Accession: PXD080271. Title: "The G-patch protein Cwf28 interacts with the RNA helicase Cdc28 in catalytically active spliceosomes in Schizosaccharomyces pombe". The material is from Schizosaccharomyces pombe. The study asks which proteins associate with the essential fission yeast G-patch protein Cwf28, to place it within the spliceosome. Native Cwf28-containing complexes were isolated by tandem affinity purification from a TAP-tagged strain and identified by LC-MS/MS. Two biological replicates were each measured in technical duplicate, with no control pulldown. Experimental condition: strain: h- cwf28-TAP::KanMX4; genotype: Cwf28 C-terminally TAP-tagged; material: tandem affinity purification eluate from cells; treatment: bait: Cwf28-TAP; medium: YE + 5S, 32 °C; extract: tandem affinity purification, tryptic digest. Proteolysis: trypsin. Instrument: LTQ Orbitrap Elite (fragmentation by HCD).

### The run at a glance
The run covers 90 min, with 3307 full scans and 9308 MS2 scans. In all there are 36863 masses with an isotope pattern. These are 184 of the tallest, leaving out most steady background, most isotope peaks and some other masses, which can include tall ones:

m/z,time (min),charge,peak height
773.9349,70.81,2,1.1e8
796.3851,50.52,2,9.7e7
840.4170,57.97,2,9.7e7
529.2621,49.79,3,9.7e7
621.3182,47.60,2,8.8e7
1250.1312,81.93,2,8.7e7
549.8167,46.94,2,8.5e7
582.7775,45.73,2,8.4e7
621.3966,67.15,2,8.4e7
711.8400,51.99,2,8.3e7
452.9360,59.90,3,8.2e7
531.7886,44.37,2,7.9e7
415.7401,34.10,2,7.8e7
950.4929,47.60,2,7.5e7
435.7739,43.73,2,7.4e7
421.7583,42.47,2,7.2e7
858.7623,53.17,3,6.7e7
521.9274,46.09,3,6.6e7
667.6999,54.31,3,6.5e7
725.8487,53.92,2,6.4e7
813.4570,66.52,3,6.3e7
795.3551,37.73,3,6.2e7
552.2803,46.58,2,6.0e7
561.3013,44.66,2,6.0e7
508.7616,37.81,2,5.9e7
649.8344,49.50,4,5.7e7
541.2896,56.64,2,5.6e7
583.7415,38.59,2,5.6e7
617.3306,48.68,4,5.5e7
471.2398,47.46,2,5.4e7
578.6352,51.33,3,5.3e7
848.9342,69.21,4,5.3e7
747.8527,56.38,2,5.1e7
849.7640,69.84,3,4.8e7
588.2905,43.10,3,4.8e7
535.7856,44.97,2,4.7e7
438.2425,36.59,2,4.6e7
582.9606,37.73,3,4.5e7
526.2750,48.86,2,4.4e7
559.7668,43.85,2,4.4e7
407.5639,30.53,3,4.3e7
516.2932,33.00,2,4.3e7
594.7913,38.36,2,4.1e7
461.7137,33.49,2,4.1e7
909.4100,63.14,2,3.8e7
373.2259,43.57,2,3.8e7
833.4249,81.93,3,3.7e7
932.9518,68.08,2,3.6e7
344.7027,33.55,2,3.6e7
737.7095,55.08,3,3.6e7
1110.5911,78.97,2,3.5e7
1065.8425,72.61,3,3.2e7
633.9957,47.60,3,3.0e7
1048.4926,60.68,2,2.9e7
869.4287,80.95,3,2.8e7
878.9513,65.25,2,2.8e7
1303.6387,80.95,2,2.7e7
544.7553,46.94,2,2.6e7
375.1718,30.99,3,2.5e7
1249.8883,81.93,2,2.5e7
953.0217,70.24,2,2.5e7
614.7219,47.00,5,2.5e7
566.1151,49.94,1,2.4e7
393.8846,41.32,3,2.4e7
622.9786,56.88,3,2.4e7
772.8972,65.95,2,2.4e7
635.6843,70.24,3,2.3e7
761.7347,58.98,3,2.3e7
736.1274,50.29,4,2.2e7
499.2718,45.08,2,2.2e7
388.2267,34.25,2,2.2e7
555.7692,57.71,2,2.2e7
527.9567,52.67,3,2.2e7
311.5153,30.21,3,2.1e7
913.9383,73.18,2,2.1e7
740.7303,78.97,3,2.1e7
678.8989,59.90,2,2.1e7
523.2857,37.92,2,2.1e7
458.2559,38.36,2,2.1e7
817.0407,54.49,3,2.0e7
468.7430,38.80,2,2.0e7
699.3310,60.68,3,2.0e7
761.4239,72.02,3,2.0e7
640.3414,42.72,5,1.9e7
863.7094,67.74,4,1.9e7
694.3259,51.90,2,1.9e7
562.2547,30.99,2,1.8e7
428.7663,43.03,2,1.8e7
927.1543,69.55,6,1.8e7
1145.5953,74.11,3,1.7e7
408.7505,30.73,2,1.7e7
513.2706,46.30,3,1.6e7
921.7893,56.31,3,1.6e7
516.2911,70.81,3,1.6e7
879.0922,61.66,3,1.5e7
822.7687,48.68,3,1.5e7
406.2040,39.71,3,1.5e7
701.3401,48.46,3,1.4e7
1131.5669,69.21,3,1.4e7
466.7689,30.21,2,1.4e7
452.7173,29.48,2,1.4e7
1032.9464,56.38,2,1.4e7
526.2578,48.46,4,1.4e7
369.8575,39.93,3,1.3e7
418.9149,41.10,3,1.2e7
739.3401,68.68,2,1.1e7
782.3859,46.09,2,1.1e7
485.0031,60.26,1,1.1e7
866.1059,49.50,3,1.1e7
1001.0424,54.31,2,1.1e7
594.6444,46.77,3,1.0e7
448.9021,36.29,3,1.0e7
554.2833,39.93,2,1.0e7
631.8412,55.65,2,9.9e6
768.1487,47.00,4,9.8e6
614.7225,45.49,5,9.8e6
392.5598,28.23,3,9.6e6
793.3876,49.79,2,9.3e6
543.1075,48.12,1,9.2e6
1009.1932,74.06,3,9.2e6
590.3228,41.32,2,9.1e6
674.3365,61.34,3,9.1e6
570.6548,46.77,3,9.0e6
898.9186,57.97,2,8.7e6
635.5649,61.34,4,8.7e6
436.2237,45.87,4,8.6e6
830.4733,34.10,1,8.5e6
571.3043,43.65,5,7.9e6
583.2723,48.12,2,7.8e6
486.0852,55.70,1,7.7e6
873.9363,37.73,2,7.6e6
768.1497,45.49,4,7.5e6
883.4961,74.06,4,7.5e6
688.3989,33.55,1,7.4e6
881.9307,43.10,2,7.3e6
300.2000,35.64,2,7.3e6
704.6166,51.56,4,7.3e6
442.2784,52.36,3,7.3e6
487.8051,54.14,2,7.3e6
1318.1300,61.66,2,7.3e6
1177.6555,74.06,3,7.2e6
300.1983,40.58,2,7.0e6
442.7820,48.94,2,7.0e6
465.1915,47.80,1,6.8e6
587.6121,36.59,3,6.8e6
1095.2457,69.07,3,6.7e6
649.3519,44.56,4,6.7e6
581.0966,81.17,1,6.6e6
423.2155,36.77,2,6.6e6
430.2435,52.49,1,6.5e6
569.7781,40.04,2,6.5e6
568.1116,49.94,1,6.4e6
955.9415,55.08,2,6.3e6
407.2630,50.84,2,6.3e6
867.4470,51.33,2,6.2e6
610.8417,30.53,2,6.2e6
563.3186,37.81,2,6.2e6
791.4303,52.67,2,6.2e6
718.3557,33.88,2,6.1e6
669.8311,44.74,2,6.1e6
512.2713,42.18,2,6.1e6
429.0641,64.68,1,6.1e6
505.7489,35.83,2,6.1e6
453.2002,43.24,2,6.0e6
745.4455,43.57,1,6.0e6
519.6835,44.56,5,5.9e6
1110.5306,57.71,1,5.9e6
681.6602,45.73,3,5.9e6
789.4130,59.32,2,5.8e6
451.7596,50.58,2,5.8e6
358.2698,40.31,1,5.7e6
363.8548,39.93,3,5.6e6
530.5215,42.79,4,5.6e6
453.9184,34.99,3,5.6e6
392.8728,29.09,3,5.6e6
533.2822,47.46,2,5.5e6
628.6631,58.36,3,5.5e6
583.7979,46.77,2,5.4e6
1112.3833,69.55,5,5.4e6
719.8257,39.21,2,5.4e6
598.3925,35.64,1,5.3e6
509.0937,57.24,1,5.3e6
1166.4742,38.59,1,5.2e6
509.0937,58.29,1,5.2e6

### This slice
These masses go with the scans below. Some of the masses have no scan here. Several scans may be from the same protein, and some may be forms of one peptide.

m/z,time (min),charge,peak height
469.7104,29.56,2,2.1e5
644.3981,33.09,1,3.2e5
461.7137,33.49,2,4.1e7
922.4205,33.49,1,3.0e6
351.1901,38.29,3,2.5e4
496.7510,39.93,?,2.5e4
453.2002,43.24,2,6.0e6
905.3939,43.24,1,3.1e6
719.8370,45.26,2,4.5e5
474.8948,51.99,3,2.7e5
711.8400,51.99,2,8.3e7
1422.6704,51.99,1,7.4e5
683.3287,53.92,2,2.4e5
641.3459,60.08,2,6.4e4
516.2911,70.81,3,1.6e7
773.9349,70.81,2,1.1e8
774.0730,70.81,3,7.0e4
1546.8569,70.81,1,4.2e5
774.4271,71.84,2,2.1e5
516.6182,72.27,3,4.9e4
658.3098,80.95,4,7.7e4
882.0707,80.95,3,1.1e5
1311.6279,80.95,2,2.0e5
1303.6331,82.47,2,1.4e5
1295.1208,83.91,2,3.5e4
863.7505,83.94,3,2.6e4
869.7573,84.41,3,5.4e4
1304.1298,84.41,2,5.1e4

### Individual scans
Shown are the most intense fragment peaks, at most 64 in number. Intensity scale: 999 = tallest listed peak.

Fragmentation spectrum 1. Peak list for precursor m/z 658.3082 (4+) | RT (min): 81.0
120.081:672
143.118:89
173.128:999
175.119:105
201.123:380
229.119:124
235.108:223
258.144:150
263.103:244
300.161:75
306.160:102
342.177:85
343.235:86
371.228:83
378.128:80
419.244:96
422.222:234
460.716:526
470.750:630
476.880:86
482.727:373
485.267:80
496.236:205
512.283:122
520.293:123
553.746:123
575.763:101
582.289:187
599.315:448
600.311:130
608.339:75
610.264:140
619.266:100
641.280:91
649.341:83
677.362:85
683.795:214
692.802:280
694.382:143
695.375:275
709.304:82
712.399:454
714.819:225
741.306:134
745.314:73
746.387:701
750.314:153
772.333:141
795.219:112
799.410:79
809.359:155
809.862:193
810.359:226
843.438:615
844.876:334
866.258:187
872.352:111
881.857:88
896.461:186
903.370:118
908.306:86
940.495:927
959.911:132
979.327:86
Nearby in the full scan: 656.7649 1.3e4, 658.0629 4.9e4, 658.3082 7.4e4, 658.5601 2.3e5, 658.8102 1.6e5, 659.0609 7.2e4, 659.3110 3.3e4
First choice: SLGINNLLDFDFMDAPPPETLMR with an aluminium ion in place of three protons (+23.958 Da); the site is not settled, 0.90
Ions assigned: imm(F) = 120.08; a2 = 173.13; y1 = 175.12; b2 = 201.12; int LD = 229.12; int DF-CO = 235.11; b3 = 258.14; int DF = 263.10; y2 = 306.16; int INN = 342.18; a4 = 343.24; b4 = 371.23; int DFD = 378.13; y3 = 419.24; y7(2+) = 422.22; y8(2+) = 470.75; b5 = 485.27; y4 = 520.29; y10(2+) = 575.76; b6-NH3 = 582.29; b6 = 599.32; y11(2+) = 641.28; y5 = 649.34; b7-H2O = 694.38; b7-NH3 = 695.38; b7 = 712.40; y12(2+) = 714.82; y6 = 746.39; y13(2+) = 772.33; y7 = 843.44; y15(2+) = 903.37; b9 = 940.50; y16(2+) = 959.91

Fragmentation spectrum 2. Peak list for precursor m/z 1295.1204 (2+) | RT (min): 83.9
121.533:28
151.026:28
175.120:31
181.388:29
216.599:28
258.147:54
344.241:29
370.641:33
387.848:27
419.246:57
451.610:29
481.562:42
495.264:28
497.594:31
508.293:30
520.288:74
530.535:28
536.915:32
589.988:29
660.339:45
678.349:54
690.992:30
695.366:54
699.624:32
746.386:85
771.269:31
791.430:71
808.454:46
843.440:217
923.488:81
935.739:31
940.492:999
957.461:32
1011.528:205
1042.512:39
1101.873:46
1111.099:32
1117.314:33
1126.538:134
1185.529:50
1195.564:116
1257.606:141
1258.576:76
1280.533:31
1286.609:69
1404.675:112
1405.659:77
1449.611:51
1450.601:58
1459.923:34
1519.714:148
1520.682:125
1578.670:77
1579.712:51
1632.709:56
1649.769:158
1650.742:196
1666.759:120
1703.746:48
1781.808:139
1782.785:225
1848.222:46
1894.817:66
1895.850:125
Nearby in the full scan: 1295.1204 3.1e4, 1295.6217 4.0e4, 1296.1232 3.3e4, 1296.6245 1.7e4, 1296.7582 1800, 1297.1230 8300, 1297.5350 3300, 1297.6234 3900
First choice: SLGIN[Ammonia-loss]NLLDFDFMDAPPPETLMR, 0.35 or SLGINN[Ammonia-loss]LLDFDFMDAPPPETLMR, 0.35 or another sequence or form, 0.30
Ions assigned under the best match: y1 = 175.12; b3 = 258.15; y3 = 419.25; y4 = 520.29; b7-NH3 = 678.35; b7 = 695.37; y6 = 746.39; b8-NH3 = 791.43; b8 = 808.45; y7 = 843.44; b9 = 923.49; y8 = 940.49; y9 = 1011.53; y10 = 1126.54; y11 = 1257.61; p-NH3(2+) = 1286.61; y12 = 1404.68; y13 = 1519.71; b15-NH3 = 1632.71; b15 = 1649.77; y14 = 1666.76; y15 = 1781.81

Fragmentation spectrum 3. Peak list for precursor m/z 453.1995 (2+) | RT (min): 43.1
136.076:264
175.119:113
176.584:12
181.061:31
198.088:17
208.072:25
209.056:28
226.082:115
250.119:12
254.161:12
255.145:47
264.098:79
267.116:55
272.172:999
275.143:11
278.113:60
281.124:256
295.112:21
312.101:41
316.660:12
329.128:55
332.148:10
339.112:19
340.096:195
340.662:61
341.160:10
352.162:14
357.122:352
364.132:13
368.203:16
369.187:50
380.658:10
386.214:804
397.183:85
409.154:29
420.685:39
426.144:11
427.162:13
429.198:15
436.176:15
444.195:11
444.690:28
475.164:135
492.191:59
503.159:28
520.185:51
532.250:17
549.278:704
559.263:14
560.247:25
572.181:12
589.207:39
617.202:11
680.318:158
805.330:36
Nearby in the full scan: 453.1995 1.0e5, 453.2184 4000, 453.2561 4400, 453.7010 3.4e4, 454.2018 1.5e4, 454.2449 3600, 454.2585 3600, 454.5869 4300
First choice: [Gln->pyro-Glu]-QNMYNPR, 0.99
Ions assigned: imm(Y) = 136.08; y1 = 175.12; a2 = 198.09; b2-H2O = 208.07; b2-NH3 = 209.06; b2 = 226.08; int YN-CO = 250.12; y2-H2O = 254.16; y2-NH3 = 255.15; int MY-CO = 267.12; y2 = 272.17; y4(2+) = 275.14; int YN = 278.11; int MY = 295.11; a3 = 329.13; y5-NH3(2+) = 332.15; b3-H2O = 339.11; b3-NH3 = 340.10; y5(2+) = 340.66; b3 = 357.12; y3-H2O = 368.20; y3-NH3 = 369.19; y3 = 386.21; int NMY = 409.15; p-H2O(2+) = 444.20; p-NH3(2+) = 444.69; a4 = 492.19; b4-NH3 = 503.16; b4 = 520.19; y4-NH3 = 532.25; y4 = 549.28; b5-NH3 = 617.20; y5 = 680.32

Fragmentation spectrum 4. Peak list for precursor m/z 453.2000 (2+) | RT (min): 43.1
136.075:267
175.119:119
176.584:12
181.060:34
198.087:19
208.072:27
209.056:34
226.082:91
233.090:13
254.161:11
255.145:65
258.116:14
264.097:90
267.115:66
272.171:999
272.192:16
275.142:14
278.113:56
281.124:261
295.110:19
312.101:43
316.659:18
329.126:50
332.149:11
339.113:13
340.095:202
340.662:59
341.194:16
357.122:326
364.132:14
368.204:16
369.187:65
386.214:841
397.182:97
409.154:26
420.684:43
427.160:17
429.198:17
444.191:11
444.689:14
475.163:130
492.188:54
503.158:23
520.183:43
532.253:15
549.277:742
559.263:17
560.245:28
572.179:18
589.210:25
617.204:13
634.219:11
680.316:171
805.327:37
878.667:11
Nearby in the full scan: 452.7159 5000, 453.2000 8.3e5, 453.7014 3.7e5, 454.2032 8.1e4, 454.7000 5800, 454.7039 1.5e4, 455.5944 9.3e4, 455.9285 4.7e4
Same precursor as scan 3 and at about the same time. Recurring here: that scan's b4, y1, y2, y3, y4, y4(2+), y5 and y5(2+).
First choice: [Gln->pyro-Glu]-QNMYNPR, 0.99
Ions assigned: imm(Y) = 136.08; y1 = 175.12; a2 = 198.09; b2-H2O = 208.07; b2-NH3 = 209.06; b2 = 226.08; y2-H2O = 254.16; y2-NH3 = 255.15; int MY-CO = 267.12; y2 = 272.17; y4(2+) = 275.14; int YN = 278.11; int MY = 295.11; a3 = 329.13; y5-NH3(2+) = 332.15; b3-H2O = 339.11; b3-NH3 = 340.10; y5(2+) = 340.66; b3 = 357.12; y3-H2O = 368.20; y3-NH3 = 369.19; y3 = 386.21; int NMY = 409.15; p-H2O(2+) = 444.19; p-NH3(2+) = 444.69; a4 = 492.19; b4-NH3 = 503.16; b4 = 520.18; y4-NH3 = 532.25; y4 = 549.28; b5-NH3 = 617.20; y5 = 680.32

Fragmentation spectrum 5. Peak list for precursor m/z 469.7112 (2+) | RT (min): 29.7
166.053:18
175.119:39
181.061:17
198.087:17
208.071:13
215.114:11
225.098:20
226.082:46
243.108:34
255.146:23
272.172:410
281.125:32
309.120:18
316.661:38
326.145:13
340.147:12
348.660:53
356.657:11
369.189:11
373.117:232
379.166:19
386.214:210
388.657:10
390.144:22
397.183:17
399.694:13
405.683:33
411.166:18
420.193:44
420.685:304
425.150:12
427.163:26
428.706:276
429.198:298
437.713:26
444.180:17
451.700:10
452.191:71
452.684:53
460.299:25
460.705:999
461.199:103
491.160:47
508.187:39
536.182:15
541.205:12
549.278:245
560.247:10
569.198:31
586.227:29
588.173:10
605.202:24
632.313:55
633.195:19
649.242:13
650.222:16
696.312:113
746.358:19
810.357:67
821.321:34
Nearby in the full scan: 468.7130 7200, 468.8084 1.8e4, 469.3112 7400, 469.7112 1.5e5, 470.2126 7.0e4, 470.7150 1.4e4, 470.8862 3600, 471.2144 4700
Against scan 4, the neutral mass is about 33.02 Da heavier. Recurring here: that scan's y1, y2, y3 and y4. Moved by the same mass: that scan's b3 to 390.14.
First choice: QNM[Oxidation]YNPR, 0.99
Ions assigned: y1 = 175.12; a2 = 215.11; b2-H2O = 225.10; b2-NH3 = 226.08; b2 = 243.11; y2-NH3 = 255.15; y2 = 272.17; y5-CH4SO(2+) = 316.66; b3-CH4SO = 326.15; y5-NH3(2+) = 340.15; y5(2+) = 348.66; y3-NH3 = 369.19; b3-NH3 = 373.12; y3 = 386.21; b3 = 390.14; y6(2+) = 405.68; int NM[Oxidation]Y = 425.15; p-CH4SO(2+) = 437.71; p-H2O(2+) = 460.71; p-NH3(2+) = 461.20; b4-NH3 = 536.18; y4 = 549.28; y5-CH4SO = 632.31; b5-H2O = 649.24; b5-NH3 = 650.22; y5 = 696.31; y6-CH4SO = 746.36; y6 = 810.36

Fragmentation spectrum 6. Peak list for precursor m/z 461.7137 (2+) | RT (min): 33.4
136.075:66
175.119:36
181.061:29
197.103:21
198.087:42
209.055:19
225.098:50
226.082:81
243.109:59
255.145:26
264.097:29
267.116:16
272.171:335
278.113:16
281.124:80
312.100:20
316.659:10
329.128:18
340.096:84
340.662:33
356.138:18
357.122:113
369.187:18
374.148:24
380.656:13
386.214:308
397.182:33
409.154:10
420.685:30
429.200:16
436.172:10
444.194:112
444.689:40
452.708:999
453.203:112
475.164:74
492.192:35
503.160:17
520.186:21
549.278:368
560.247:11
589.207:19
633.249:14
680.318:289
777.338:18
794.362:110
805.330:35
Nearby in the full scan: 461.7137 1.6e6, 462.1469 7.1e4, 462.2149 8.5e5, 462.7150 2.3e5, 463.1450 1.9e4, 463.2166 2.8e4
Compared with scan 5, the neutral mass is about 16.00 Da lighter. Shared peaks include scan 5's b2, y1, y2, y3 and y4. Shifted by that mass, divided by the ion's charge: that scan's b3 to 374.15, y5 to 680.32, y5(2+) to 340.66, y6 to 794.36.
First choice: QNMYNPR, 0.99
Ions assigned: imm(Y) = 136.08; y1 = 175.12; b2-H2O = 225.10; b2-NH3 = 226.08; b2 = 243.11; y2-NH3 = 255.15; y2 = 272.17; int YN = 278.11; y5(2+) = 340.66; b3-H2O = 356.14; b3-NH3 = 357.12; y3-NH3 = 369.19; b3 = 374.15; y3 = 386.21; int NMY = 409.15; p-H2O(2+) = 452.71; p-NH3(2+) = 453.20; b4-NH3 = 520.19; y4 = 549.28; b5-H2O = 633.25; y5 = 680.32; y6-NH3 = 777.34; y6 = 794.36

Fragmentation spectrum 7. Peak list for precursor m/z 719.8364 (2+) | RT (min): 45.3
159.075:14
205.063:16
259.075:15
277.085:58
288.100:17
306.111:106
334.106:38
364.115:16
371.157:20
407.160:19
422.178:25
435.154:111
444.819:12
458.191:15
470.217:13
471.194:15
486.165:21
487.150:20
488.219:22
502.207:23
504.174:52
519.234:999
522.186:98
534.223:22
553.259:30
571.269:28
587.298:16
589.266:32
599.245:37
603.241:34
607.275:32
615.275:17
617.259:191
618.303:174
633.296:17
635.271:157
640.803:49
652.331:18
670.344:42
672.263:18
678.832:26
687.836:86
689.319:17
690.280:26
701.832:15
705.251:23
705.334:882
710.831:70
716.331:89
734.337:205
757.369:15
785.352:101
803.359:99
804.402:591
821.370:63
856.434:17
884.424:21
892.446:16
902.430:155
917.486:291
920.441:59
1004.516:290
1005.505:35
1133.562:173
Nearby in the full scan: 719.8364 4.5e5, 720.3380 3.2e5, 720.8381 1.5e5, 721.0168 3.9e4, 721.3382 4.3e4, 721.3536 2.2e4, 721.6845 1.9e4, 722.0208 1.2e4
First choice: TGM[Oxidation]ESLVSVPC[Carbamidomethyl]SR, 0.99
Ions assigned: b2 = 159.08; int GM[Oxidation] = 205.06; int M[Oxidation]E-H2O = 259.08; int M[Oxidation]E = 277.09; b3-H2O = 288.10; b3 = 306.11; int GM[Oxidation]E = 334.11; int M[Oxidation]ES = 364.12; b4-CH4SO = 371.16; a4 = 407.16; y3 = 422.18; b4 = 435.15; b5-CH4SO = 458.19; y4-NH3 = 502.21; b5-H2O = 504.17; y4 = 519.23; b5 = 522.19; b6-CH4SO = 571.27; a6 = 607.28; b6-H2O = 617.26; y5 = 618.30; b6 = 635.27; y11(2+) = 640.80; b7-CH4SO = 670.34; p-CH4SO(2+) = 687.84; y6 = 705.33; p-H2O(2+) = 710.83; b7-H2O = 716.33; b7 = 734.34; b8-CH4SO = 757.37; b8-H2O = 803.36; y7 = 804.40; b8 = 821.37; a9 = 892.45; b9-H2O = 902.43; y8 = 917.49; b9 = 920.44; y9 = 1004.52; y10 = 1133.56

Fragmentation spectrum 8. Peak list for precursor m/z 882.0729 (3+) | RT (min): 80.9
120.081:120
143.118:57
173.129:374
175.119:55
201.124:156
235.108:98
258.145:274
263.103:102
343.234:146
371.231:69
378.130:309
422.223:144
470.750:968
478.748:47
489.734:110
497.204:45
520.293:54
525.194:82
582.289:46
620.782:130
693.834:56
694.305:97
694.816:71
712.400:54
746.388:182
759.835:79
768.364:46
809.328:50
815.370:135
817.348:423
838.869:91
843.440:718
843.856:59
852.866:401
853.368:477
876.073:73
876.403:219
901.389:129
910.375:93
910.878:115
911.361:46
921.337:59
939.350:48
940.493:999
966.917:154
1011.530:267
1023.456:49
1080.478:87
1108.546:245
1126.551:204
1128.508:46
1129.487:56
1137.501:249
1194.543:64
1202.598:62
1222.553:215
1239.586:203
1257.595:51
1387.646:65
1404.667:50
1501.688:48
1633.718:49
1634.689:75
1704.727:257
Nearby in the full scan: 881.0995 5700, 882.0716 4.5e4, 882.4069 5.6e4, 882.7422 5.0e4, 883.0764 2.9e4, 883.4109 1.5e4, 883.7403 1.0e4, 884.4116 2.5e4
Relative to scan 1, this peptide measures about 13.99 Da heavier. Shared peaks include scan 1's b4, b7, y1, y4, y6, y7, y7(2+) and y8(2+). Moved by the same mass, divided by the ion's charge: that scan's y15(2+) to 910.38, y16(2+) to 966.92.
First choice: SLGINNLLDFDFMDAPPPETLMR and a calcium ion in place of two protons (+37.947 Da), position not fixed by the fragments, 0.90
Ions assigned: imm(F) = 120.08; a2 = 173.13; y1 = 175.12; b2 = 201.12; int DF-CO = 235.11; b3 = 258.15; int DF = 263.10; a4 = 343.23; b4 = 371.23; y7(2+) = 422.22; y8(2+) = 470.75; y4 = 520.29; b6-NH3 = 582.29; y12-H2O(2+) = 693.83; b7 = 712.40; y6 = 746.39; y21(3+) = 815.37; y7 = 843.44; y14-H2O(2+) = 843.86; y14(2+) = 852.87; y14(2+) M+1 = 853.37; p-H2O(3+) = 876.07; p-NH3(3+) = 876.40; y15(2+) = 910.38; y15(2+) M+1 = 910.88; y16(2+) = 966.92; y9 = 1011.53; y17(2+) = 1023.46; y18(2+) = 1080.48; y10-H2O = 1108.55; y10 = 1126.55; y19(2+) = 1137.50; y21(2+) = 1222.55; y11-H2O = 1239.59; y11 = 1257.60; y12 = 1404.67; b15 = 1704.73

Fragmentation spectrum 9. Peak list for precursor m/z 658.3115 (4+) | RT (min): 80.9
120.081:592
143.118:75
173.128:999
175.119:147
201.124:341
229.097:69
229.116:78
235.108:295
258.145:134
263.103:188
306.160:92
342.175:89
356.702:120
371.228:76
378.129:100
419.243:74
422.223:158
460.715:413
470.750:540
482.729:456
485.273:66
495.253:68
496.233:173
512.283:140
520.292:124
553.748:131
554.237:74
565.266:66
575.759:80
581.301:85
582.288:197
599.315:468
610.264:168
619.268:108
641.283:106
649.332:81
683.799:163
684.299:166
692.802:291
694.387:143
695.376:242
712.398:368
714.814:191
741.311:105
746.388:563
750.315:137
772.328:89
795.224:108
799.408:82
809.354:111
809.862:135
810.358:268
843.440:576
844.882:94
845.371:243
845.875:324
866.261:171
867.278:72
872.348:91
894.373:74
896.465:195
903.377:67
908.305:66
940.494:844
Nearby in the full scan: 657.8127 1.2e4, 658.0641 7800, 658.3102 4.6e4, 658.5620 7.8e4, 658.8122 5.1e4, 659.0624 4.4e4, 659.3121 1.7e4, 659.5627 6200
First choice: none found

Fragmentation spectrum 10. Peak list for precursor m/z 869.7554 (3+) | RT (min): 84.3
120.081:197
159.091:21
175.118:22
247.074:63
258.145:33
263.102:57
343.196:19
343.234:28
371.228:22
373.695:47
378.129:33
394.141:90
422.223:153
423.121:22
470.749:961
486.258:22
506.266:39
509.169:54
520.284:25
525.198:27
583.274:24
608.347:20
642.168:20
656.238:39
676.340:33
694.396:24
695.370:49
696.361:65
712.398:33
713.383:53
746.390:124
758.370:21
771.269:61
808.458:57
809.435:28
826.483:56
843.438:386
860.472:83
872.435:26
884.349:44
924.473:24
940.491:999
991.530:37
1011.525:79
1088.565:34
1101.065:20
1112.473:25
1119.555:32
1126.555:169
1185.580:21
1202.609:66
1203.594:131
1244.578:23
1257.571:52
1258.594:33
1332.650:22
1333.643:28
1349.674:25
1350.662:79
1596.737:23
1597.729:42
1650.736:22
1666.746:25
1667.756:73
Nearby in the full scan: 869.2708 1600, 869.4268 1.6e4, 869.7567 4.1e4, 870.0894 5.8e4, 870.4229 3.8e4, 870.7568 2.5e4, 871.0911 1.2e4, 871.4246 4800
Relative to scan 1, this peptide measures about 22.96 Da lighter. The peaks in common include scan 1's b3, b4, y1, y4, y6, y7, y7(2+) and y8(2+).
First choice: SLGIN[Deamidated]NLLDFDFMDAPPPETLMR, 0.95 or SLGINN[Deamidated]LLDFDFMDAPPPETLMR, 0.05
Ions assigned under the best match: imm(F) = 120.08; y1 = 175.12; int MD = 247.07; b3 = 258.15; int DF = 263.10; a4 = 343.23; b4 = 371.23; y6(2+) = 373.70; int DFD = 378.13; int DFM = 394.14; y7(2+) = 422.22; y8(2+) = 470.75; b5 = 486.26; y9(2+) = 506.27; int DFMD = 509.17; y4 = 520.28; int DFDF = 525.20; b6-NH3 = 583.27; b7-H2O = 695.37; b7-NH3 = 696.36; b7 = 713.38; y6 = 746.39; b8-H2O = 808.46; b8-NH3 = 809.44; y7 = 843.44; b9-NH3 = 924.47; y8 = 940.49; y9 = 1011.53; b10 = 1088.57; y10 = 1126.56; b11-H2O = 1185.58; b11 = 1203.59; b12-H2O = 1332.65; b12-NH3 = 1333.64; b12 = 1350.66; b14 = 1596.74; b14 M+1 = 1597.73; b15-NH3 = 1650.74; y14 = 1666.75; b15 = 1667.76

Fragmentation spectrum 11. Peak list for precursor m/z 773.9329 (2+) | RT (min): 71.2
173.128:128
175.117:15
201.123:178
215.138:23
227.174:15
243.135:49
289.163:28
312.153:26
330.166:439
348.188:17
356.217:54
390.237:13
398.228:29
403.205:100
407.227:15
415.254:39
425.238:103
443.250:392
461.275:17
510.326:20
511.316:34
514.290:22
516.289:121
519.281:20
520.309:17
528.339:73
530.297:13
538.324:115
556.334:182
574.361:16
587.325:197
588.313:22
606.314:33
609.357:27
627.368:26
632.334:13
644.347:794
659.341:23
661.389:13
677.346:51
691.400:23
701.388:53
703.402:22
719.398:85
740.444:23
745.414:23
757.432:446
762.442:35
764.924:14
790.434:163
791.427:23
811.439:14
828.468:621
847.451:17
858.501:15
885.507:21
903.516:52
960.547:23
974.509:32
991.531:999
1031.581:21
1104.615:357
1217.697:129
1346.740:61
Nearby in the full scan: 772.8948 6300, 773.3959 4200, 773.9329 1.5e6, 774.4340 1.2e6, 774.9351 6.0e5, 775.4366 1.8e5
First choice: SLELLYALGALNNR, 0.99
Ions assigned: a2 = 173.13; y1 = 175.12; b2 = 201.12; int LE-CO = 215.14; int LL = 227.17; int LE = 243.14; y2 = 289.16; b3-H2O = 312.15; b3 = 330.17; int LEL = 356.22; int LLY = 390.24; y3 = 403.21; a4 = 415.25; b4-H2O = 425.24; b4 = 443.25; int LLYA = 461.28; y4 = 516.29; int ELLY = 519.28; a5 = 528.34; b5-H2O = 538.32; b5 = 556.33; y5 = 587.33; y11(2+) = 609.36; y6 = 644.35; a6 = 691.40; b6-H2O = 701.39; b6 = 719.40; y7 = 757.43; a7 = 762.44; p-H2O(2+) = 764.92; b7 = 790.43; y8-NH3 = 811.44; y8 = 828.47; b8-H2O = 885.51; b8 = 903.52; b9 = 960.55; y9-NH3 = 974.51; y9 = 991.53; b10 = 1031.58; y10 = 1104.62; y11 = 1217.70; y12 = 1346.74

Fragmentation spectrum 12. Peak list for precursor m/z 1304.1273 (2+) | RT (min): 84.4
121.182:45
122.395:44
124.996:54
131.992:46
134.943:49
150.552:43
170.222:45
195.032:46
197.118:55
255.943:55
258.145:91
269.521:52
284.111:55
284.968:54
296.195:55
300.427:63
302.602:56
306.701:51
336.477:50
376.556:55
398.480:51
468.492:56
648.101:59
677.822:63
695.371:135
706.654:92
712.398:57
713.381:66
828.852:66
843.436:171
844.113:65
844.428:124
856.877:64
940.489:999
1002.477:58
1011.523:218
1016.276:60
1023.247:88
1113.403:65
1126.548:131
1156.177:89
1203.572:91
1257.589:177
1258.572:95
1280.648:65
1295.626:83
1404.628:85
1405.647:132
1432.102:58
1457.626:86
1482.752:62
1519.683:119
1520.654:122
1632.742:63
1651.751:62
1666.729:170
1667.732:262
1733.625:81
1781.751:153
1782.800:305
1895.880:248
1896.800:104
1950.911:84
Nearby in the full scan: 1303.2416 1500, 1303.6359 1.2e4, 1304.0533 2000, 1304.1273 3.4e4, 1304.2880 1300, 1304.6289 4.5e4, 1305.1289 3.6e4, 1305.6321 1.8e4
First choice: SLGINN[Deamidated]LLDFDFMDAPPPETLMR, 0.50 or SLGIN[Deamidated]NLLDFDFMDAPPPETLMR, 0.35 or another sequence or form, 0.15
Ions assigned under the best match: b3 = 258.15; b7-H2O = 695.37; b7 = 713.38; y7 = 843.44; y8 = 940.49; y9 = 1011.52; y10 = 1126.55; b11 = 1203.57; y11 = 1257.59; p-NH3(2+) = 1295.63; y13 = 1519.68; y14 = 1666.73; b15 = 1667.73; y15 = 1781.75

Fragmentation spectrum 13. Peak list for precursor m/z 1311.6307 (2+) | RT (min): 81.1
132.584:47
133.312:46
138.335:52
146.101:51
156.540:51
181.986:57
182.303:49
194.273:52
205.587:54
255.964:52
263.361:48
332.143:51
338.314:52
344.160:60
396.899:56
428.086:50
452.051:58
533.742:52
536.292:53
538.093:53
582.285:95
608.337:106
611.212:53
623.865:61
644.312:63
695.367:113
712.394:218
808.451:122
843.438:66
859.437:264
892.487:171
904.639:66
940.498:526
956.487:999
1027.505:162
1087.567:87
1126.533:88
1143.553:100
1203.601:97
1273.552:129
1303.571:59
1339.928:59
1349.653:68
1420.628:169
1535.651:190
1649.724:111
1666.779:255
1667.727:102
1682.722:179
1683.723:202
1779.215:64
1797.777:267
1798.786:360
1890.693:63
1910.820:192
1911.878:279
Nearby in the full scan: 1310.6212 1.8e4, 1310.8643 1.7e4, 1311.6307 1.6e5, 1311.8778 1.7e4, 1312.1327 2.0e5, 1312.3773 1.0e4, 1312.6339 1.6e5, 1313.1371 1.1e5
First choice: SLGINNLLDFDFMDAPPPETLM[Oxidation]R, 0.90
Ions assigned: y4 = 536.29; b6-NH3 = 582.29; b7-NH3 = 695.37; b7 = 712.39; b8-NH3 = 808.45; y7 = 859.44; y8-CH4SO = 892.49; b9 = 940.50; y8 = 956.49; y9 = 1027.51; b10 = 1087.57; y19(2+) = 1126.53; b12 = 1349.65; b15-NH3 = 1649.72; b15 = 1666.78; y14 = 1682.72; y14 M+1 = 1683.72; y15 = 1797.78; y15 M+1 = 1798.79

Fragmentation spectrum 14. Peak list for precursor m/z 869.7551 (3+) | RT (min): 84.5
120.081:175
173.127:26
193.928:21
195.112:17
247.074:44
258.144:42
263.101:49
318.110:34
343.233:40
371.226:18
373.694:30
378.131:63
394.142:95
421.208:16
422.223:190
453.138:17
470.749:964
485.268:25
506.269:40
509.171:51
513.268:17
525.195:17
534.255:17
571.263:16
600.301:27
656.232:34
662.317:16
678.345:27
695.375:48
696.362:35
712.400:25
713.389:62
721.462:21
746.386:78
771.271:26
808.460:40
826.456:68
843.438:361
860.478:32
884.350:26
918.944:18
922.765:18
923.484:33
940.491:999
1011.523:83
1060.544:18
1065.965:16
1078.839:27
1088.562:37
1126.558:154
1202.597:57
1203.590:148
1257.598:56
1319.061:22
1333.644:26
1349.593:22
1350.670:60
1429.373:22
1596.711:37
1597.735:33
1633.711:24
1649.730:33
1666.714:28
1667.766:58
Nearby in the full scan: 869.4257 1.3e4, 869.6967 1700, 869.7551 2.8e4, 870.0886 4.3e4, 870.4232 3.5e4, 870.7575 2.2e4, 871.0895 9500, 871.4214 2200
The same precursor as scan 10 and at about the same time. A modification may sit on another residue here, which would move the fragments between the two sites. Shared peaks include scan 10's y6(2+), y7, y7(2+), y8, y8(2+), y9, y9(2+) and y10.
First choice: SLGINN[Deamidated]LLDFDFMDAPPPETLMR, 0.85 or SLGIN[Deamidated]NLLDFDFMDAPPPETLMR, 0.15
Ions assigned under the best match: imm(F) = 120.08; a2 = 173.13; int PP = 195.11; int MD = 247.07; b3 = 258.14; int DF = 263.10; int MDA = 318.11; a4 = 343.23; b4 = 371.23; y6(2+) = 373.69; int DFD = 378.13; int DFM = 394.14; int PPPE = 421.21; y7(2+) = 422.22; y8(2+) = 470.75; b5 = 485.27; y9(2+) = 506.27; int DFMD = 509.17; int DFDF = 525.20; b6 = 600.30; b7-H2O = 695.38; b7-NH3 = 696.36; b7 = 713.39; y6 = 746.39; b8-H2O = 808.46; b8 = 826.46; y7 = 843.44; b9-H2O = 923.48; y8 = 940.49; y9 = 1011.52; b10 = 1088.56; y10 = 1126.56; b11 = 1203.59; y11 = 1257.60; b12-NH3 = 1333.64; b12 = 1350.67; b14 = 1596.71; b15-H2O = 1649.73; b15 = 1667.77

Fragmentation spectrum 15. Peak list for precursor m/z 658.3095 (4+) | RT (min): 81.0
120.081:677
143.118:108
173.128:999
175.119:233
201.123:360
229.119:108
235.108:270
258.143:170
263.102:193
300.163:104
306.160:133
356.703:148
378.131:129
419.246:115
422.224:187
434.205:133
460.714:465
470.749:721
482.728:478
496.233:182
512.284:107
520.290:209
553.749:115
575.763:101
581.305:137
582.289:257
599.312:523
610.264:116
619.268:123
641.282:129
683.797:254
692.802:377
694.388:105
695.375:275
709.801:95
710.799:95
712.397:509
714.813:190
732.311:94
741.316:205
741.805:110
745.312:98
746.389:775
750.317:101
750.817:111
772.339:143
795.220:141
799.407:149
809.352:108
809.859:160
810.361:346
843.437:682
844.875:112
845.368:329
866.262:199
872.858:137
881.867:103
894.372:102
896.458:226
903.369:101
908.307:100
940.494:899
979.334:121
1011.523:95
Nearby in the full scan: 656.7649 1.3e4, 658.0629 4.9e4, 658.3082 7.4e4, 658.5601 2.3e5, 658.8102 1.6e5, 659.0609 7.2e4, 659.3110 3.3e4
The same precursor as scan 1 and at about the same time. The peaks in common include scan 1's y7, y7(2+), y8(2+), y10(2+), y11(2+), y12(2+), y13(2+) and y15(2+).
First choice: SLGINNLLDFDFMDAPPPETLMR plus an aluminium ion in place of three protons (+23.958 Da), site not determined, 0.90
Ions assigned: imm(F) = 120.08; a2 = 173.13; y1 = 175.12; b2 = 201.12; int LD = 229.12; int DF-CO = 235.11; b3 = 258.14; int DF = 263.10; y2 = 306.16; int DFD = 378.13; y3 = 419.25; y7(2+) = 422.22; y8(2+) = 470.75; y4 = 520.29; y10(2+) = 575.76; b6-H2O = 581.31; b6-NH3 = 582.29; b6 = 599.31; y11(2+) = 641.28; b7-H2O = 694.39; b7-NH3 = 695.38; b7 = 712.40; y12(2+) = 714.81; y6 = 746.39; y13(2+) = 772.34; y7 = 843.44; y15-H2O(2+) = 894.37; y15(2+) = 903.37; b9 = 940.49; y9 = 1011.52

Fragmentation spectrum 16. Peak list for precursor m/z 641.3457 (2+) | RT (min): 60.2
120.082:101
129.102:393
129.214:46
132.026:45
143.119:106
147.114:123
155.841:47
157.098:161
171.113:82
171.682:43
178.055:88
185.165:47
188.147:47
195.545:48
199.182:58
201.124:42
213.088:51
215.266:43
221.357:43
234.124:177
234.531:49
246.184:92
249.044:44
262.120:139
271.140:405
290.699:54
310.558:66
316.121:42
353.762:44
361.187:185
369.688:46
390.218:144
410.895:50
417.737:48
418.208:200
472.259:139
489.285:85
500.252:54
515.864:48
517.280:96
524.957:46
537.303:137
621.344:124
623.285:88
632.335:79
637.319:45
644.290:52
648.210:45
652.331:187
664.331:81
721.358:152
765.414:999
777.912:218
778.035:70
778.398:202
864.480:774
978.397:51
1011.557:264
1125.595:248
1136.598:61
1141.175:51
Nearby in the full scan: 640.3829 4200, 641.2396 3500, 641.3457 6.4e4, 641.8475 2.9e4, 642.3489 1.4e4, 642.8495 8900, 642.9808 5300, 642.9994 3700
First choice: GVNFVIDSGFVK, 0.99
Ions assigned: imm(F) = 120.08; a2 = 129.10; y1 = 147.11; b2 = 157.10; int NF-CO = 234.12; y2 = 246.18; int NF = 262.12; b3 = 271.14; int VNF = 361.19; b4 = 418.21; a5 = 489.29; b5-NH3 = 500.25; b5 = 517.28; y5 = 537.30; p-H2O(2+) = 632.34; y6 = 652.33; y7 = 765.41; y8 = 864.48; y9 = 1011.56; y10 = 1125.60

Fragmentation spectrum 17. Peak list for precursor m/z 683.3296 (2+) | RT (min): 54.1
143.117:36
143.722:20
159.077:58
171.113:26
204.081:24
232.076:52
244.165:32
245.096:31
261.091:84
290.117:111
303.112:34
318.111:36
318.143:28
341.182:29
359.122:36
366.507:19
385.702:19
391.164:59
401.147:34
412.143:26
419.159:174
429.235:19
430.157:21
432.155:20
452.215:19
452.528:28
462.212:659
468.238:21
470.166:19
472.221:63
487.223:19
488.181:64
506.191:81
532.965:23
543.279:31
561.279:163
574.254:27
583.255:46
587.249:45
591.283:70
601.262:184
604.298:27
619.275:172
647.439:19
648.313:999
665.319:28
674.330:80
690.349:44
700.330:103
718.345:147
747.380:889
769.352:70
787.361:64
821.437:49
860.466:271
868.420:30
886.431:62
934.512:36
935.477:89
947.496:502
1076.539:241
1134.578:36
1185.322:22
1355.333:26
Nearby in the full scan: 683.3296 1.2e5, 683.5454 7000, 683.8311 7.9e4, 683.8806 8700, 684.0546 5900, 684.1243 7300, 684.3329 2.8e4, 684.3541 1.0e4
First choice: TGMESLVSVPCSR, 0.99
Ions assigned: b2 = 159.08; int ME = 261.09; b3 = 290.12; int GME = 318.11; a4 = 391.16; b4-H2O = 401.15; b4 = 419.16; int ESLV = 429.24; y4 = 462.21; b5-H2O = 488.18; b5 = 506.19; y5 = 561.28; a6 = 591.28; b6-H2O = 601.26; y11(2+) = 604.30; b6 = 619.28; y6 = 648.31; p-H2O(2+) = 674.33; a7 = 690.35; b7-H2O = 700.33; b7 = 718.35; y7 = 747.38; b8-H2O = 787.36; y8 = 860.47; b9-H2O = 886.43; y9 = 947.50; y10 = 1076.54

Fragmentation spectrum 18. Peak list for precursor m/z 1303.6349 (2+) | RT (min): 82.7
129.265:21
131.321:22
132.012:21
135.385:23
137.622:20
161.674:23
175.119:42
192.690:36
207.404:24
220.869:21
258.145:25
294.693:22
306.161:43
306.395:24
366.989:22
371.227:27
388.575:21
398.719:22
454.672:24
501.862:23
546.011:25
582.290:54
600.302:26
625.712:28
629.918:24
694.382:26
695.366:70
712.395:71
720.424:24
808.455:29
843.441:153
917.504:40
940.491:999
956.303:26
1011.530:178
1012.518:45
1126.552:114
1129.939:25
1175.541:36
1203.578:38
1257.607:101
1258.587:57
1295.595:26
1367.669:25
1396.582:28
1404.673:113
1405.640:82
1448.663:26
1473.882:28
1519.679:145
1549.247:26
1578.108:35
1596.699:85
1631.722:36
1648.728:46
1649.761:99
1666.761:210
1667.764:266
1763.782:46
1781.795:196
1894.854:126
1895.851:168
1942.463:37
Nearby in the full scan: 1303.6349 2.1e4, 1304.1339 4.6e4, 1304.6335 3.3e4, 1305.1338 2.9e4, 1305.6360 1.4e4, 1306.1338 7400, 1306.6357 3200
Against scan 14, the neutral mass is about 0.99 Da lighter. Recurring here: scan 14's b3, b4, y7, y8, y9, y10 and y11. Moved by the same mass: scan 14's b7 to 712.40, b15 to 1666.76.
First choice: SLGINNLLDFDFMDAPPPETLMR, 0.99
Ions assigned: y1 = 175.12; b3 = 258.15; y2 = 306.16; b4 = 371.23; b6-NH3 = 582.29; b7-H2O = 694.38; b7-NH3 = 695.37; b7 = 712.40; b8-NH3 = 808.46; y7 = 843.44; y8 = 940.49; y9 = 1011.53; y10 = 1126.55; y21(2+) = 1203.58; y11 = 1257.61; y12 = 1404.67; y13 = 1519.68; y14-H2O = 1648.73; b15-NH3 = 1649.76; b15 = 1666.76; b15 M+1 = 1667.76; y15-H2O = 1763.78; y15 = 1781.80; y16 = 1894.85; y16 M+1 = 1895.85

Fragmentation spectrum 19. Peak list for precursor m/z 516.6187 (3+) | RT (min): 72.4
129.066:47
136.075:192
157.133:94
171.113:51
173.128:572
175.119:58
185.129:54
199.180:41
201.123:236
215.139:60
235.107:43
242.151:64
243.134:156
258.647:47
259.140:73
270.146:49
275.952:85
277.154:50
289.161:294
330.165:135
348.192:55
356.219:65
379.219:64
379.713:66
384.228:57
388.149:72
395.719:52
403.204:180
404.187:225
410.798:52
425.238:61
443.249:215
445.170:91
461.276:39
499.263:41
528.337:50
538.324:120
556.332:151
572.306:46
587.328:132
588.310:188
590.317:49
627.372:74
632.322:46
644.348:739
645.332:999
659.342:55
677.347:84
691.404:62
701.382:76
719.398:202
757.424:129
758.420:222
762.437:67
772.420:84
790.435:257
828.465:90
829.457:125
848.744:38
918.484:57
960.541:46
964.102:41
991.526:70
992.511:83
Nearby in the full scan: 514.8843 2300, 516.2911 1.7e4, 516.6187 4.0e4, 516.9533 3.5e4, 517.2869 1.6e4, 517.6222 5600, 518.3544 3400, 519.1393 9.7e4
Compared with scan 11, the neutral mass is about 0.98 Da heavier. Shared peaks include scan 11's b3, b4, b5, b6, b7, b9, y1 and y2. Moved by the same mass: that scan's y3 to 404.19, y5 to 588.31, y6 to 645.33, y7 to 758.42, y8 to 829.46.
First choice: SLELLYALGALN[Deamidated]NR, 0.85 or another sequence or form, 0.15
Ions assigned: int GA = 129.07; imm(Y) = 136.08; int AL-CO = 157.13; int LG = 171.11; a2 = 173.13; y1 = 175.12; int AL = 185.13; b2 = 201.12; int LE-CO = 215.14; int YA = 235.11; int ALG = 242.15; int LE = 243.13; y4(2+) = 259.14; int LY = 277.15; y2 = 289.16; b3 = 330.17; int LYA = 348.19; int LEL = 356.22; y7(2+) = 379.71; y3 = 404.19; b4-H2O = 425.24; b4 = 443.25; int LLYA = 461.28; y4-H2O = 499.26; a5 = 528.34; b5-H2O = 538.32; b5 = 556.33; y5 = 588.31; y6 = 645.33; a6 = 691.40; b6-H2O = 701.38; b6 = 719.40; y7 = 758.42; a7 = 762.44; b7-H2O = 772.42; b7 = 790.44; y8 = 829.46; b9 = 960.54; y9 = 992.51

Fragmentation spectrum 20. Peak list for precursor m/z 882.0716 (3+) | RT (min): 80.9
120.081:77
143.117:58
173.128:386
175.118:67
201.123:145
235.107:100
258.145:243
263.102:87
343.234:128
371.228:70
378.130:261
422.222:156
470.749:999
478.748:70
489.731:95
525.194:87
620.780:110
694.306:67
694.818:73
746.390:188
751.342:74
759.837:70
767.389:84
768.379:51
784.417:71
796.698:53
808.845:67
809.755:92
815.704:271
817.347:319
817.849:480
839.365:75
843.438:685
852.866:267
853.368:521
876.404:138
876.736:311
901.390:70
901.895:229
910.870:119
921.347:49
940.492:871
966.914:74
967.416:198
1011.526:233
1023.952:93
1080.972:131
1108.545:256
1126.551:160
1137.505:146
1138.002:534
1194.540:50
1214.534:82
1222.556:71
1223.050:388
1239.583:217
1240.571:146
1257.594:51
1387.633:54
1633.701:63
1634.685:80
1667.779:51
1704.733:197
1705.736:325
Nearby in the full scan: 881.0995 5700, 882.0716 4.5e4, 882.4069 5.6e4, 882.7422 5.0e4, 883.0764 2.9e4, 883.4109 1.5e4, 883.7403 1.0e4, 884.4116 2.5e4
Same precursor as scan 8 and at about the same time. A modification may sit on another residue here, which would move the fragments between the two sites. Shared peaks include scan 8's y7(2+), y8(2+), y9, y10, y11, y16(2+), y19(2+) and y21(2+).
First choice: SLGINNLLDFDFMDAPPPETLMR with a calcium ion in place of two protons (+37.947 Da) (unlocalised), 0.90
Ions assigned: imm(F) = 120.08; a2 = 173.13; y1 = 175.12; b2 = 201.12; int FD-CO = 235.11; b3 = 258.15; int FD = 263.10; a4 = 343.23; b4 = 371.23; y7(2+) = 422.22; y8(2+) = 470.75; y11-NH3(2+) = 620.78; y6 = 746.39; y13-H2O(2+) = 751.34; y7 = 843.44; p-NH3(3+) = 876.40; p-NH3(3+) M+1 = 876.74; y8 = 940.49; y16(2+) = 966.91; y9 = 1011.53; y10-H2O = 1108.55; y10 = 1126.55; y19(2+) = 1137.51; y21(2+) = 1222.56; y11-H2O = 1239.58; y11 = 1257.59; b12 = 1387.63; b14 = 1633.70; b15 = 1704.73; b15 M+1 = 1705.74

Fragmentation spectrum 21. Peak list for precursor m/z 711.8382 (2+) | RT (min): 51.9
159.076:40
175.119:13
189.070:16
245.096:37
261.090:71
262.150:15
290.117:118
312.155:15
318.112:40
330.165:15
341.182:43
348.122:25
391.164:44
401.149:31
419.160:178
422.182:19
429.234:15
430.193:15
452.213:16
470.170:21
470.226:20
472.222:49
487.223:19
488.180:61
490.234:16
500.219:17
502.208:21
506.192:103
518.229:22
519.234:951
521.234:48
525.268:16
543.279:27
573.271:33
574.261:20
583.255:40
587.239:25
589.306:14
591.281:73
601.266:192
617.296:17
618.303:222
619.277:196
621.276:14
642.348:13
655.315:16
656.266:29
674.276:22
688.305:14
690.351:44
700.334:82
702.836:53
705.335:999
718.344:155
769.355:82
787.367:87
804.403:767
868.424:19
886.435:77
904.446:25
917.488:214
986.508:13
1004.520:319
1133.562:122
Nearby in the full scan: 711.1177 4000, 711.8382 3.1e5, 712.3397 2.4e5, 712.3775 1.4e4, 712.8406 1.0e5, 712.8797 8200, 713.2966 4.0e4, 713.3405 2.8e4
Against scan 17, this peptide measures about 57.02 Da heavier. The peaks in common include that scan's b2, b3, b4, b5, b6 and b7. Moved by the same mass: that scan's y4 to 519.23, y5 to 618.30, y6 to 705.34, y7 to 804.40, y8 to 917.49.
First choice: TGMESLVSVPC[Carbamidomethyl]SR, 0.99
Ions assigned: b2 = 159.08; y1 = 175.12; int GM = 189.07; int ME = 261.09; y2 = 262.15; b3 = 290.12; int ESL-H2O = 312.16; int GME = 318.11; int ESL = 330.17; int MES = 348.12; a4 = 391.16; b4-H2O = 401.15; b4 = 419.16; y3 = 422.18; int ESLV = 429.23; b5-H2O = 488.18; y4-NH3 = 502.21; b5 = 506.19; y4 = 519.23; a6 = 591.28; b6-H2O = 601.27; y5 = 618.30; b6 = 619.28; y6-NH3 = 688.31; a7 = 690.35; b7-H2O = 700.33; p-H2O(2+) = 702.84; y6 = 705.34; b7 = 718.34; b8-H2O = 787.37; y7 = 804.40; b9-H2O = 886.44; b9 = 904.45; y8 = 917.49; y9-H2O = 986.51; y9 = 1004.52; y10 = 1133.56

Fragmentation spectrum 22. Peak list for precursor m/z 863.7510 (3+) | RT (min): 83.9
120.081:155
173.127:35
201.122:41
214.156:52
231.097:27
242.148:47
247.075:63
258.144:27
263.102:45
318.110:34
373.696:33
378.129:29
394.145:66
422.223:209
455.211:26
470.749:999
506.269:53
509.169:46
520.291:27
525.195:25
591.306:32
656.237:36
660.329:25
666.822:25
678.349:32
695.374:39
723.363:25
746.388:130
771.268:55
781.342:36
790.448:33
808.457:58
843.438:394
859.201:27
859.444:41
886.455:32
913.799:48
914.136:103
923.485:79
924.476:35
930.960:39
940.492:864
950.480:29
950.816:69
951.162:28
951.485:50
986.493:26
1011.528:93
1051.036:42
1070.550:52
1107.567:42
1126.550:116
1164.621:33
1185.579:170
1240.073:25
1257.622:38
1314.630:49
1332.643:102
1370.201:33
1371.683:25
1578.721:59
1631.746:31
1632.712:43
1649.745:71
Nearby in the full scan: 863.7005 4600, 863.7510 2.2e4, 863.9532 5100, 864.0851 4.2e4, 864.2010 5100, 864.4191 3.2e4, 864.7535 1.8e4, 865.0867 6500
First choice: SLGIN[Ammonia-loss]NLLDFDFMDAPPPETLMR, 0.35 or SLGINN[Ammonia-loss]LLDFDFMDAPPPETLMR, 0.35 or another sequence or form, 0.30
Ions assigned under the best match: imm(F) = 120.08; a2 = 173.13; b2 = 201.12; int ET = 231.10; int MD = 247.08; b3 = 258.14; int DF = 263.10; int MDA = 318.11; y6(2+) = 373.70; int DFD = 378.13; int DFM = 394.15; y7(2+) = 422.22; y8(2+) = 470.75; y9(2+) = 506.27; int DFMD = 509.17; y4 = 520.29; int DFDF = 525.20; b7-NH3 = 678.35; b7 = 695.37; y6 = 746.39; b8-H2O = 790.45; b8 = 808.46; y7 = 843.44; b9 = 923.49; y8 = 940.49; y9 = 1011.53; b10 = 1070.55; y10 = 1126.55; b11 = 1185.58; b12-H2O = 1314.63; b12 = 1332.64; b14 = 1578.72; b15-H2O = 1631.75; b15-NH3 = 1632.71; b15 = 1649.75

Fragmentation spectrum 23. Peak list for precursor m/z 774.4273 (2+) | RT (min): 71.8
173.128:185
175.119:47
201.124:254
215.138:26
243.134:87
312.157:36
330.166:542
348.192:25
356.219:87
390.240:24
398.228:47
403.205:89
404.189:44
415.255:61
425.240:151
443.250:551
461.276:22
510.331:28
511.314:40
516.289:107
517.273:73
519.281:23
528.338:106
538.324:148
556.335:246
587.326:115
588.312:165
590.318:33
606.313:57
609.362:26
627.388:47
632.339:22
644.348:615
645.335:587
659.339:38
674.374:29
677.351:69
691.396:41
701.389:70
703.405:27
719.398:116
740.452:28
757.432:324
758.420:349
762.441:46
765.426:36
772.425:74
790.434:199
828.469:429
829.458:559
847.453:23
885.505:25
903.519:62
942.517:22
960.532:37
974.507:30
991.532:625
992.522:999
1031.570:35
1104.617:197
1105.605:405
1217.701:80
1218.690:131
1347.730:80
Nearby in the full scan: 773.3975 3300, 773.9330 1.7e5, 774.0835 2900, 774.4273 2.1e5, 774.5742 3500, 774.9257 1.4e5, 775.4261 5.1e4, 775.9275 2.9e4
The same neutral mass as scan 19, in a different charge state. A modification may sit on another residue here, which would move the fragments between the two sites. The peaks in common include that scan's b9, y1, y3, y5, y6, y7, y8 and y9.
First choice: SLELLYALGALNN[Deamidated]R, 0.75 or SLELLYALGALN[Deamidated]NR, 0.20
Ions assigned under the best match: a2 = 173.13; y1 = 175.12; b2 = 201.12; int LE-CO = 215.14; int LE = 243.13; b3-H2O = 312.16; b3 = 330.17; int LYA = 348.19; int LEL = 356.22; int LLY = 390.24; y3 = 404.19; a4 = 415.26; b4-H2O = 425.24; b4 = 443.25; int LLYA = 461.28; y4 = 517.27; int ELLY = 519.28; a5 = 528.34; b5-H2O = 538.32; b5 = 556.34; y5 = 588.31; y6 = 645.34; y12(2+) = 674.37; b6-H2O = 701.39; b6 = 719.40; y7 = 758.42; a7 = 762.44; p-H2O(2+) = 765.43; b7-H2O = 772.43; b7 = 790.43; y8 = 829.46; b8-H2O = 885.51; b8 = 903.52; b9 = 960.53; y9 = 992.52; b10 = 1031.57; y10 = 1105.61; y11 = 1218.69; y12 = 1347.73

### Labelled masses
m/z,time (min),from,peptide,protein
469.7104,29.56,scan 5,QNM[Oxidation]YNPR,cdc28
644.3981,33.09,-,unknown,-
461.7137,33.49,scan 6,QNMYNPR,cdc28
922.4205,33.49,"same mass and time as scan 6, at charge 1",QNMYNPR,cdc28
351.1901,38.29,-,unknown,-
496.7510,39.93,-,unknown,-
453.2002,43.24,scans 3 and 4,[Gln->pyro-Glu]-QNMYNPR,cdc28
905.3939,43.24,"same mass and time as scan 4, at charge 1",[Gln->pyro-Glu]-QNMYNPR,cdc28
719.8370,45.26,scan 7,TGM[Oxidation]ESLVSVPC[Carbamidomethyl]SR,cdc28
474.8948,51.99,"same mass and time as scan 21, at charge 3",TGMESLVSVPC[Carbamidomethyl]SR,cdc28
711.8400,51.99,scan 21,TGMESLVSVPC[Carbamidomethyl]SR,cdc28
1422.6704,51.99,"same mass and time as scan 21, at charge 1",TGMESLVSVPC[Carbamidomethyl]SR,cdc28
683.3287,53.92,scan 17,TGMESLVSVPCSR,cdc28
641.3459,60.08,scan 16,GVNFVIDSGFVK,cdc28
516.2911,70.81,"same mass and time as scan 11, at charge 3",SLELLYALGALNNR,cdc28
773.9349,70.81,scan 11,SLELLYALGALNNR,cdc28
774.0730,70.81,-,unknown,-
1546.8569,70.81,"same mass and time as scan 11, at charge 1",SLELLYALGALNNR,cdc28
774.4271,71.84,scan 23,SLELLYALGALNN[Deamidated]R (site uncertain),cdc28
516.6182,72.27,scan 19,SLELLYALGALN[Deamidated]NR,cdc28
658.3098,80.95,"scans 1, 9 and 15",SLGINNLLDFDFMDAPPPETLMR + an aluminium ion in place of three protons (+23.958 Da) (site open),cdc28
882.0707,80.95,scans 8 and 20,SLGINNLLDFDFMDAPPPETLMR with a calcium ion in place of two protons (+37.947 Da) (unlocalised),cdc28
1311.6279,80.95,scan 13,SLGINNLLDFDFMDAPPPETLM[Oxidation]R,cdc28
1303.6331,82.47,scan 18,SLGINNLLDFDFMDAPPPETLMR,cdc28
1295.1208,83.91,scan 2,SLGIN[Ammonia-loss]NLLDFDFMDAPPPETLMR (only a guess),"cdc28, if the peptide is right"
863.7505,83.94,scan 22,SLGIN[Ammonia-loss]NLLDFDFMDAPPPETLMR (only a guess),"cdc28, if the peptide is right"
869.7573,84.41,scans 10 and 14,SLGIN[Deamidated]NLLDFDFMDAPPPETLMR (site uncertain),cdc28
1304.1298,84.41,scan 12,SLGINN[Deamidated]LLDFDFMDAPPPETLMR (site uncertain),cdc28

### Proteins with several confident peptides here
- Scans 1, 3, 4, 5, 6, 7, 8, 10, 11, 12, 13, 14, 15, 16, 17, 18, 19, 20, 21 and 23: 5 peptides of Pre-mRNA-splicing factor ATP-dependent RNA helicase-like protein cdc28 (cdc28, Q10752). These scans cover residues 704-735 and 788-824 of its 1055 residues. Scans 2 and 22 may belong here too.